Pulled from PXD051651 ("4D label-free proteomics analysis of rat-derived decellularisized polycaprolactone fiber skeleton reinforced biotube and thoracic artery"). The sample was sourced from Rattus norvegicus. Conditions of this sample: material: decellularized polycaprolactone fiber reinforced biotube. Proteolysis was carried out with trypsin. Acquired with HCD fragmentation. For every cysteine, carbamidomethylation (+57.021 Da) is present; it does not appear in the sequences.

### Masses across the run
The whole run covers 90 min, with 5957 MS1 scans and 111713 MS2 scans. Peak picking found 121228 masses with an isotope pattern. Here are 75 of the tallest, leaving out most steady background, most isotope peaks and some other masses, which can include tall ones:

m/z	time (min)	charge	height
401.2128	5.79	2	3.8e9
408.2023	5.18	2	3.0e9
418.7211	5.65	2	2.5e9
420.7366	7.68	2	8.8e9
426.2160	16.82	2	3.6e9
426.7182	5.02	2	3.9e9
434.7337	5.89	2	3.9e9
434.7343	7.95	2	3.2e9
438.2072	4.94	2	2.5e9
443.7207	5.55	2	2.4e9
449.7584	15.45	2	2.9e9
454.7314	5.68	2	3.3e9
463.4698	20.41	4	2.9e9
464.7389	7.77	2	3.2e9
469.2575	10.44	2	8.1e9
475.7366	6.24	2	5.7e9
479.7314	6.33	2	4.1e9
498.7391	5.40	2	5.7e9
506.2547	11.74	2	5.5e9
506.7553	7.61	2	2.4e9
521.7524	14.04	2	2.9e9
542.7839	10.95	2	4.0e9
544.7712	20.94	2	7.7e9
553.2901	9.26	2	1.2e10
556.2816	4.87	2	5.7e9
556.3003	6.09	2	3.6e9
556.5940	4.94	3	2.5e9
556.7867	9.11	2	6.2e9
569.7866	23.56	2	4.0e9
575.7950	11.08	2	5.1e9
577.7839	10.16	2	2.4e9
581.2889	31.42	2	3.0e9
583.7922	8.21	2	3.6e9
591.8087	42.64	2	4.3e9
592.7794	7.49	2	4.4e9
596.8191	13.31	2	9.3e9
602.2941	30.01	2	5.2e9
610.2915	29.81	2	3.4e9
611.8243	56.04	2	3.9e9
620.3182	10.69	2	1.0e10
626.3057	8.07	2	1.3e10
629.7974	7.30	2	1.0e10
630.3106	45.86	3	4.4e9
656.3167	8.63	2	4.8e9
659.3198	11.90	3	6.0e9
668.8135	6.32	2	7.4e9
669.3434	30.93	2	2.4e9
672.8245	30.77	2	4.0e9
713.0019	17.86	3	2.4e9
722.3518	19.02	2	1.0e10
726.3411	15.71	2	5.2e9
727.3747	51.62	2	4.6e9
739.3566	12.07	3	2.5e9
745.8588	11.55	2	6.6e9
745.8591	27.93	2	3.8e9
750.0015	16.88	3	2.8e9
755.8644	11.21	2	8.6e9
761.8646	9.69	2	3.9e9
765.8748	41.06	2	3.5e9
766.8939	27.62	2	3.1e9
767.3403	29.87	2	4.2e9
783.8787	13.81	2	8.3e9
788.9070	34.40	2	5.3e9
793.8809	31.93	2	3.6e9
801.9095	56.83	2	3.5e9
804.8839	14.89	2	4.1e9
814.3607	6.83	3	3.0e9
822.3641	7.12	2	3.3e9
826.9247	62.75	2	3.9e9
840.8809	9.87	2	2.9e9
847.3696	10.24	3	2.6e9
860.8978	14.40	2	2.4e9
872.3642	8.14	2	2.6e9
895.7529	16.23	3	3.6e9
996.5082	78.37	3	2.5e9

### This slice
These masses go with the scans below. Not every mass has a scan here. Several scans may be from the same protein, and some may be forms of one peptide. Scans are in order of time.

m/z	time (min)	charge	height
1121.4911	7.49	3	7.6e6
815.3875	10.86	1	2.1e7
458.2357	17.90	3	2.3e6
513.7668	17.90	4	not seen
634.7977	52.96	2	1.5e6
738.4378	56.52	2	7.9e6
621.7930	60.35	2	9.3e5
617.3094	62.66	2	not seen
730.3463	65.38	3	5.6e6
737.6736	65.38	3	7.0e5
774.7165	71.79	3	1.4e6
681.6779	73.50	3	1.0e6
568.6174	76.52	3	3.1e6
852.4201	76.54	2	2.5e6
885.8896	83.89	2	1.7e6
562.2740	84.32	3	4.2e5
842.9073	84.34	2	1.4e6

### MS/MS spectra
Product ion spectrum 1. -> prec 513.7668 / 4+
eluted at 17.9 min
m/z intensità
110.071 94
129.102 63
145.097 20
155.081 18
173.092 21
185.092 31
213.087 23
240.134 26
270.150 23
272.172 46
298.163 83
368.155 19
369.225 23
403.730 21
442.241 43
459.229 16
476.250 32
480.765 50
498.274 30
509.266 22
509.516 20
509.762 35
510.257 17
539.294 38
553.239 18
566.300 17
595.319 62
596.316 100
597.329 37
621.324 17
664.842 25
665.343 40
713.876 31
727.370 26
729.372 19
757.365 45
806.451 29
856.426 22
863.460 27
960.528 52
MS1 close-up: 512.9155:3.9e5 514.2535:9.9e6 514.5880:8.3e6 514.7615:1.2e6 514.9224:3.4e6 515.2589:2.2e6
Best hit: (pyro)-QKEEKPPTLTGQHPPEPR
Confidence: confident
Alternatives: none found
Protein: Extracellular matrix protein 1 (Ecm1, Q62894)
Explained peaks:
272.172	y2
595.319	y5
298.163	y5 2+
459.229	y8 2+
509.762	y9 2+
566.300	y10 2+
665.343	y12 2+
713.876	y13 2+
476.250	y13 3+
240.134	b2
185.092	b3 2+
729.372	b13 2+
509.266	prec-H2O 4+
509.516	prec-NH3 4+
110.071	imm H

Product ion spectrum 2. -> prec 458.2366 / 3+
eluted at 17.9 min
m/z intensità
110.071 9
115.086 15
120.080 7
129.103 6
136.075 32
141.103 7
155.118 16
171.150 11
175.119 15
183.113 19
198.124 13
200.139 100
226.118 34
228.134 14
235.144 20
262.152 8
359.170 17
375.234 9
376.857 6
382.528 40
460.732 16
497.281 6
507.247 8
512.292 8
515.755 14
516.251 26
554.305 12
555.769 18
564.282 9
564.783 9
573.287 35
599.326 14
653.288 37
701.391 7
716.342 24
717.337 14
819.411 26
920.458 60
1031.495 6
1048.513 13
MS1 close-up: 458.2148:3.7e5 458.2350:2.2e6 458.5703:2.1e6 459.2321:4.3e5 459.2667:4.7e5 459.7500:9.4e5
Best hit: NLPQTGYSHLSR
Confidence: confident
Alternatives: none found
Protein: Extracellular matrix protein 1 (Ecm1, Q62894)
Explained peaks:
175.119	y1
262.152	y2
375.234	y3
512.292	y4
599.326	y5
819.411	y7
920.458	y8
460.732	y8 2+
1048.513	y9
573.287	y10 2+
382.528	y10 3+
228.134	b2
1031.495	y9-NH3
515.755	y9-H2O 2+
516.251	y9-NH3 2+
564.282	y10-H2O 2+
200.139	a2
198.124	internal PQ-CO
226.118	internal PQ
110.071	imm H
136.075	imm Y
564.783	y10-H2O 2+ M+1

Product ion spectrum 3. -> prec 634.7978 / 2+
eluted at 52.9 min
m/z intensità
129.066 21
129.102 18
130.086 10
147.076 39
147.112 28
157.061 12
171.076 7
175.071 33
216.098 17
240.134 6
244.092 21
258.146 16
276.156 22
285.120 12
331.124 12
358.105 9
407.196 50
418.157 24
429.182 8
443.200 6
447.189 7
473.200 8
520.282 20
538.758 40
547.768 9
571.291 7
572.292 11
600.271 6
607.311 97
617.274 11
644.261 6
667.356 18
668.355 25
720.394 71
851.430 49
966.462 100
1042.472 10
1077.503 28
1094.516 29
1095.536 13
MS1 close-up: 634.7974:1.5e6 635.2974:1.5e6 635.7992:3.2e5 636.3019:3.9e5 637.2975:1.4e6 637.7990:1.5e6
Best hit: SSQDMLSIMEK
Confidence: confident
Alternatives: none found
Protein: Plasma protease C1 inhibitor (Serping1, Q6P734)
Explained peaks:
147.112	y1
276.156	y2
407.196	y3
520.282	y4
607.311	y5
720.394	y6
851.430	y7
966.462	y8
1094.516	y9
547.768	y9 2+
175.071	b2
418.157	b4
129.102	y1-H2O
130.086	y1-NH3
258.146	y2-H2O
1077.503	y9-NH3
538.758	y9-H2O 2+
157.061	b2-H2O
285.120	b3-H2O
644.261	b6-H2O
147.076	a2
216.098	internal SQ
244.092	internal QD
331.124	internal SQD
447.189	internal DMLS

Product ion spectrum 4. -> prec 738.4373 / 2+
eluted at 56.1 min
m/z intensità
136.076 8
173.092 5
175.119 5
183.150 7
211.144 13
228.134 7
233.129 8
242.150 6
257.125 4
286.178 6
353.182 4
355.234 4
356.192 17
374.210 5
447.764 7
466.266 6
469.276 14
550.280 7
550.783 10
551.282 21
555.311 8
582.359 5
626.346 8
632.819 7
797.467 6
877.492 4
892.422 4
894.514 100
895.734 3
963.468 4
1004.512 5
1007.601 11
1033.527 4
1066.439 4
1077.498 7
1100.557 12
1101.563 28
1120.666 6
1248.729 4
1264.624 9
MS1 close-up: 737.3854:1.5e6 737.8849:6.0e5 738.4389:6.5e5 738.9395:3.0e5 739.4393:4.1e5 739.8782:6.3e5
Best hit: VQQLLPPGQVQIR
Confidence: confident
Alternatives: none found
Protein: V-type proton ATPase subunit a (Tcirg1, A0A8I5ZND3)
Explained peaks:
175.119	y1
797.467	y7
894.514	y8
447.764	y8 2+
1007.601	y9
1120.666	y10
1248.729	y11
228.134	b2
356.192	b3
469.276	b4
582.359	b5
877.492	y8-NH3
183.150	internal LP-CO
211.144	internal LP
242.150	internal QL
257.125	internal QQ
355.234	internal QLL

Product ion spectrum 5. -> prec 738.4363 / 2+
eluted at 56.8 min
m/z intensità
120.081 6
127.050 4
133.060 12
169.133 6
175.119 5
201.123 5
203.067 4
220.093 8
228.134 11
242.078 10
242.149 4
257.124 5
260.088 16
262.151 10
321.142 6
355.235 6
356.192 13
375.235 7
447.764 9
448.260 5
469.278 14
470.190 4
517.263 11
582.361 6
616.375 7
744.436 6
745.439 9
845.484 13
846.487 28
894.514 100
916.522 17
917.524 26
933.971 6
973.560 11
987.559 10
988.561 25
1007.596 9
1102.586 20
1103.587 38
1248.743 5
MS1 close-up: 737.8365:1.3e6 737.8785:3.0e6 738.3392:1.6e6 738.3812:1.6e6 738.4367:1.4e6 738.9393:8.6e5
The same precursor as scan 4. Recurring here: that scan's b3, b4, b5, y1, y8, y8 2+, y9 and y11.
Best hit: VQQLLPPGQVQIR
Confidence: probable
Alternatives: none found
Protein: V-type proton ATPase subunit a (Tcirg1, A0A8I5ZND3)
Explained peaks:
175.119	y1
894.514	y8
447.764	y8 2+
1007.596	y9
1248.743	y11
228.134	b2
356.192	b3
469.278	b4
582.361	b5
355.235	internal QLL

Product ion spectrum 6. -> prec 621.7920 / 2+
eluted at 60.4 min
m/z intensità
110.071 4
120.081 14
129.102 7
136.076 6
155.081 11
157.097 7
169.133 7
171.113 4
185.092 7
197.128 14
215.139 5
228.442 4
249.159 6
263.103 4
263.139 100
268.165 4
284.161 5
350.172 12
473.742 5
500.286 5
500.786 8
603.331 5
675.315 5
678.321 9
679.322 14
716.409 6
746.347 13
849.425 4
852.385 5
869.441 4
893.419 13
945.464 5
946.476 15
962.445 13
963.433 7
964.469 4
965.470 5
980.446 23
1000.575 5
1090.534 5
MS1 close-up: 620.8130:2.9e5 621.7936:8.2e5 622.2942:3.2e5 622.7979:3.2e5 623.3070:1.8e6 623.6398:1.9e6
Best hit: KAETNMAFSPF
Confidence: likely
Alternatives: none found
Protein: Plasma protease C1 inhibitor (Serping1, Q6P734), if the peptide is right
Explained peaks:
263.139	y2
350.172	y3
675.315	b6
746.347	b7
893.419	b8
980.446	b9
962.445	b9-H2O
963.433	b9-NH3
157.097	internal SP-CO
185.092	internal SP
120.081	imm F

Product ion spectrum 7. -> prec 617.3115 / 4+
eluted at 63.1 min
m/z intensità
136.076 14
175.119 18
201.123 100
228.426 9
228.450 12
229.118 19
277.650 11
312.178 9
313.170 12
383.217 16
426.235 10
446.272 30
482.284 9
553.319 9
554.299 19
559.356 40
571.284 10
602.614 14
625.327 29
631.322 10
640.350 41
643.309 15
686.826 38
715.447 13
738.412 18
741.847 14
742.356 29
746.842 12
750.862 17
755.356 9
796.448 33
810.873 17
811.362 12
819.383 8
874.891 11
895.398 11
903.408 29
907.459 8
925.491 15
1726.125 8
Best hit: DLPTVQQALQSGSSEEGVSAVAHR
Confidence: confident
Alternatives: none found
Protein: V-type proton ATPase subunit a (Tcirg1, A0A8I5ZND3)
Explained peaks:
175.119	y1
312.178	y2
383.217	y3
482.284	y4
553.319	y5
640.350	y6
796.448	y8
925.491	y9
571.284	y11 2+
643.309	y13 2+
686.826	y14 2+
750.862	y15 2+
229.118	b2
741.847	y15-H2O 2+
742.356	y15-NH3 2+
201.123	a2
426.235	internal PTVQ
625.327	internal PTVQQA
Looks chimeric with: TRPEFYLNSHMDQQGVISAIR/4 at m/z 616.31, with y4 446.272, y5 559.356, b5 631.322, y7 715.447

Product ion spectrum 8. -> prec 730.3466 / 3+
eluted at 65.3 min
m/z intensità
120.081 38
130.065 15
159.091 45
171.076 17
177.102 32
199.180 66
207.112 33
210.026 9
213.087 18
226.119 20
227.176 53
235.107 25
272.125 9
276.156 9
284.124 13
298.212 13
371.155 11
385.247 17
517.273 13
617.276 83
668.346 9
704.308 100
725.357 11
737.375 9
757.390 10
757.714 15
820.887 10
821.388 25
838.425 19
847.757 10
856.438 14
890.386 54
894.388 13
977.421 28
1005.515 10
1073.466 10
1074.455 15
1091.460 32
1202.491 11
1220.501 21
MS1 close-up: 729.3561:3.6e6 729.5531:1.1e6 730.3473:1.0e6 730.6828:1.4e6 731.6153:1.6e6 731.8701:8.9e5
Best hit: LLASPDASTLENSWSPDEEK
Confidence: confident
Alternatives: none found
Protein: V-type proton ATPase subunit a (Tcirg1, A0A8I5ZND3)
Explained peaks:
276.156	y2
617.276	y5
704.308	y6
890.386	y7
977.421	y8
1091.460	y9
1220.501	y10
227.176	b2
298.212	b3
385.247	b4
856.438	b9
1202.491	y10-H2O
894.388	y16-NH3 2+
737.375	b8-H2O
838.425	b9-H2O
199.180	a2
213.087	internal PD
284.124	internal PDA
371.155	internal ASPD
159.091	imm W

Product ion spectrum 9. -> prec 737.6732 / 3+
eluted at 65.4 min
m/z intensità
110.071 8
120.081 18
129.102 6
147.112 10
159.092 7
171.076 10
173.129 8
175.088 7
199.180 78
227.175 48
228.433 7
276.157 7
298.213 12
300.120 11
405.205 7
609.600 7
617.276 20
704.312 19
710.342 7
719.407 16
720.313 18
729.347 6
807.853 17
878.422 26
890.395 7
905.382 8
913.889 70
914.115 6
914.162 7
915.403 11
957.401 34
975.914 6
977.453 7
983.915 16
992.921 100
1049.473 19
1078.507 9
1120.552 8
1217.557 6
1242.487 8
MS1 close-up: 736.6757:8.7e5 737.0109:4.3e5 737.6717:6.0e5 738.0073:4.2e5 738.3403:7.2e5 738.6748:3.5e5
Relative to scan 8, the neutral mass is about 21.98 Da heavier. Shared peaks include scan 8's b2, b3, y2, y5, y6 and y7. Moved by the same mass: that scan's y10 to 1242.487.
Best hit: LLASPDASTLENSWSPDEEK with a sodium ion in place of a proton (+21.982 Da); the site is not settled
Confidence: probable
Alternatives: none found
Protein: V-type proton ATPase subunit a (Tcirg1, A0A8I5ZND3)
Explained peaks:
147.112	y1
276.157	y2
405.205	y3
617.276	y5
704.312	y6
890.395	y7
1242.487	y10
807.853	y14 2+
913.889	y16 2+
957.401	y17 2+
992.921	y18 2+
1049.473	y19 2+
227.175	b2
298.213	b3
1120.552	b11
129.102	y1-H2O
720.313	y12-NH3 2+
905.382	y16-NH3 2+
983.915	y18-H2O 2+
1217.557	b12-NH3
199.180	a2
300.120	internal SPD
159.092	imm W

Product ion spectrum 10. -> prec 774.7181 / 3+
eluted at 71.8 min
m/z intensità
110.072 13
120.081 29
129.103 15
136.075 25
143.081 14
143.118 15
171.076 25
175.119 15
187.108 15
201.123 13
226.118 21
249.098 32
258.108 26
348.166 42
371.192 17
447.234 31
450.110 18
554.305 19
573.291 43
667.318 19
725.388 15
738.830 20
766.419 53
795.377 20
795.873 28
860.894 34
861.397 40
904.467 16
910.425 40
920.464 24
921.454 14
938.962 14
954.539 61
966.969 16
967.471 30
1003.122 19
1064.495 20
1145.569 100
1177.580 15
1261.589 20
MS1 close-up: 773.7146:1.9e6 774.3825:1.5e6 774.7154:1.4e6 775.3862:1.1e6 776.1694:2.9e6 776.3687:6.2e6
Compared with scan 2, the neutral mass is about 949.44 Da heavier. Shared peaks include that scan's y1, y8 and y10 2+. Shifted by that mass: that scan's b2 to 1177.580 (b10 here).
Best hit: (pyro)-QHVVYGPWNLPQTGYSHLSR
Confidence: probable
Alternatives: none found
Protein: Extracellular matrix protein 1 (Ecm1, Q62894)
Explained peaks:
175.119	y1
920.464	y8
1145.569	y10
573.291	y10 2+
249.098	b2
348.166	b3
447.234	b4
667.318	b6
1064.495	b9
1177.580	b10
110.072	imm H
136.075	imm Y

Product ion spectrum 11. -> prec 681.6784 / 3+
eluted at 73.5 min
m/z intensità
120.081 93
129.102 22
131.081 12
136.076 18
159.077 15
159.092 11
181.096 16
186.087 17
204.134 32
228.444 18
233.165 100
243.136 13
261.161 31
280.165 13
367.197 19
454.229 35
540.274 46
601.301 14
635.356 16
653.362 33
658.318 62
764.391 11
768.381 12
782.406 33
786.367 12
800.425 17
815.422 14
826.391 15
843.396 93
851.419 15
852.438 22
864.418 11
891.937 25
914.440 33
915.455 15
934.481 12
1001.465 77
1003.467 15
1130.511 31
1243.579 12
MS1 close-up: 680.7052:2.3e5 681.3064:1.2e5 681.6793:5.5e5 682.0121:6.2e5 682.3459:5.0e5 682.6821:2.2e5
Best hit: FLPTVGGQLESAGQGFSYGK
Confidence: confident
Alternatives: none found
Protein: Myozenin 1 (Myoz1, D4A7U8)
Explained peaks:
204.134	y2
367.197	y3
454.229	y4
601.301	y5
658.318	y6
786.367	y7
843.396	y8
914.440	y9
1001.465	y10
1130.511	y11
1243.579	y12
891.937	y18 2+
261.161	b2
800.425	b8
129.102	y1-H2O
782.406	b8-H2O
233.165	a2
131.081	internal SA-CO
159.077	internal SA
186.087	internal GQ
540.274	internal PTVGGQ
120.081	imm F
136.076	imm Y

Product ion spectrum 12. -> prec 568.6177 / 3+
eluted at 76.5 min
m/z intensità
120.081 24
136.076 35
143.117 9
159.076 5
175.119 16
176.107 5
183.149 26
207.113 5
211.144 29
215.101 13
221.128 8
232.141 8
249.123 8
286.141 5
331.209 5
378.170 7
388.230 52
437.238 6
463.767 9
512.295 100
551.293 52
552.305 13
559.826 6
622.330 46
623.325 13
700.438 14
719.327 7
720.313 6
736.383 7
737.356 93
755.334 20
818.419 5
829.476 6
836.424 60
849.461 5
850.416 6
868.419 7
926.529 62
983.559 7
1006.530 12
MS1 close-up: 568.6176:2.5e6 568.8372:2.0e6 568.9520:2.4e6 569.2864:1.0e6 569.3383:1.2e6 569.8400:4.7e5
Best hit: FTSSFQGIVDAYGVGR
Confidence: confident
Alternatives: none found
Protein: V-type proton ATPase subunit a (Tcirg1, A0A8I5ZND3)
Explained peaks:
175.119	y1
232.141	y2
331.209	y3
388.230	y4
551.293	y5
622.330	y6
737.356	y7
836.424	y8
1006.530	y10
249.123	b2
755.334	b7
868.419	b8
818.419	y8-H2O
850.416	b8-H2O
221.128	a2
215.101	internal VD
286.141	internal VDA
120.081	imm F
136.076	imm Y

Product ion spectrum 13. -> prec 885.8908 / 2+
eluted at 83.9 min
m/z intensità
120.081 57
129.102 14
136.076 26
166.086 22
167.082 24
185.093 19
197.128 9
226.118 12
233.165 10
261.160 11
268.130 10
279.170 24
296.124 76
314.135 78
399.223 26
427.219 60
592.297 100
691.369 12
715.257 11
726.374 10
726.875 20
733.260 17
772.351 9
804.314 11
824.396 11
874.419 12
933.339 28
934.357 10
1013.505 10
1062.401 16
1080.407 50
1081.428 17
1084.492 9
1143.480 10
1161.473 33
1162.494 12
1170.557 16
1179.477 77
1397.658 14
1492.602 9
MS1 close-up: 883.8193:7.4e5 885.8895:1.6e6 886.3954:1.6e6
Best hit: AGSSGDEEAEFVPSEIF
Confidence: probable
Alternatives: none found
Protein: V-type proton ATPase subunit a (Tcirg1, A0A8I5ZND3)
Explained peaks:
166.086	y1
279.170	y2
592.297	y5
691.369	y6
733.260	b8
933.339	b10
1080.407	b11
1179.477	b12
1492.602	b15
261.160	y2-H2O
715.257	b8-H2O
1062.401	b11-H2O
1161.473	b12-H2O
167.082	internal PS-H2O
185.093	internal PS
197.128	internal VP
296.124	internal PSE-H2O
314.135	internal PSE
427.219	internal PSEI
120.081	imm F

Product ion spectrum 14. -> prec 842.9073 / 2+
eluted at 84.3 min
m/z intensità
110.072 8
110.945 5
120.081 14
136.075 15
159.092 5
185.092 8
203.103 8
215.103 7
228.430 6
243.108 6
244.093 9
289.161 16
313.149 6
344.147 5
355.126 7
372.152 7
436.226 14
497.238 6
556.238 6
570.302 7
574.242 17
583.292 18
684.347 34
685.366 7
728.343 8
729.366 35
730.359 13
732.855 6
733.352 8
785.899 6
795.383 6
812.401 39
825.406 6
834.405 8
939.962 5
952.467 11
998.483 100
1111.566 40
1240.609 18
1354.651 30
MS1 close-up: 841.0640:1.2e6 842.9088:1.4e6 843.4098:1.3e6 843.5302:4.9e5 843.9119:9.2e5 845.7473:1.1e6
Best hit: TTQNEIWQTFFGGR
Confidence: confident
Alternatives: none found
Protein: V-type proton ATPase subunit a (Tcirg1, A0A8I5ZND3)
Explained peaks:
289.161	y3
436.226	y4
583.292	y5
684.347	y6
812.401	y7
998.483	y8
1111.566	y9
1240.609	y10
1354.651	y11
203.103	b2
574.242	b5
795.383	y7-NH3
732.855	y12-H2O 2+
733.352	y12-NH3 2+
185.092	b2-H2O
313.149	b3-H2O
556.238	b5-H2O
834.405	prec-NH3 2+
243.108	internal QN
244.093	internal NE
372.152	internal QNE
120.081	imm F
159.092	imm W

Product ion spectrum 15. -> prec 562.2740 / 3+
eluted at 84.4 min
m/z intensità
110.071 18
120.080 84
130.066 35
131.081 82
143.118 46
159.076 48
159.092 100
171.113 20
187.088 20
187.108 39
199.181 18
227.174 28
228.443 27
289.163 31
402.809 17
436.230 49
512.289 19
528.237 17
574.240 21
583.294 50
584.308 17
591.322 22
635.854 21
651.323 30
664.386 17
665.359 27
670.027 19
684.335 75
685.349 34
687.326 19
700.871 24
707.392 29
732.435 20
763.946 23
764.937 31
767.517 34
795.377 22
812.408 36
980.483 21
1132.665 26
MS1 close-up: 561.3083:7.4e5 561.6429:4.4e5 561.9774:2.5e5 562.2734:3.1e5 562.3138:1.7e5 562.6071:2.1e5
Same neutral mass as scan 14, at another charge and at about the same time. Shared peaks include scan 14's b5, y3, y4, y5, y6 and y7.
Best hit: TTQNEIWQTFFGGR
Confidence: confident
Alternatives: none found
Protein: V-type proton ATPase subunit a (Tcirg1, A0A8I5ZND3)
Explained peaks:
289.163	y3
436.230	y4
583.294	y5
684.335	y6
812.408	y7
574.240	b5
687.326	b6
795.377	y7-NH3
980.483	y8-H2O
120.080	imm F
159.092	imm W

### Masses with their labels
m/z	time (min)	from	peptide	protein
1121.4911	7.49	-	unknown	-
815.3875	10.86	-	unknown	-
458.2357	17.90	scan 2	NLPQTGYSHLSR	Ecm1
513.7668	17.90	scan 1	(pyro)-QKEEKPPTLTGQHPPEPR	Ecm1
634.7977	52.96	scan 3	SSQDMLSIMEK	Serping1
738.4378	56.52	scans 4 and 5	VQQLLPPGQVQIR	Tcirg1
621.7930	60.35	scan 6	KAETNMAFSPF (uncertain)	Serping1, if the peptide is right
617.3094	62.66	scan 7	DLPTVQQALQSGSSEEGVSAVAHR	Tcirg1
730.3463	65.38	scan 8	LLASPDASTLENSWSPDEEK	Tcirg1
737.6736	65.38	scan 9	LLASPDASTLENSWSPDEEK with a sodium ion in place of a proton (+21.982 Da); the site is not settled	Tcirg1
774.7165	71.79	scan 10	(pyro)-QHVVYGPWNLPQTGYSHLSR	Ecm1
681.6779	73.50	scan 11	FLPTVGGQLESAGQGFSYGK	Myoz1
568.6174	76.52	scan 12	FTSSFQGIVDAYGVGR	Tcirg1
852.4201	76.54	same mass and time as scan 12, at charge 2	FTSSFQGIVDAYGVGR	Tcirg1
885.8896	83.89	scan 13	AGSSGDEEAEFVPSEIF	Tcirg1
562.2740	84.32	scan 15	TTQNEIWQTFFGGR	Tcirg1
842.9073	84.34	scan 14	TTQNEIWQTFFGGR	Tcirg1

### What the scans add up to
- Scans 1, 2 and 10: 3 peptides of Extracellular matrix protein 1 (Ecm1, Q62894). These scans cover residues 149-166 and 208-227 of its 562 residues.
- Scans 4, 5, 7, 8, 9, 12, 13, 14 and 15: 6 peptides of V-type proton ATPase subunit a (Tcirg1, A0A8I5ZND3). These scans cover residues 289-301, 332-355, 371-386, 435-448 and 684-720 of its 837 residues.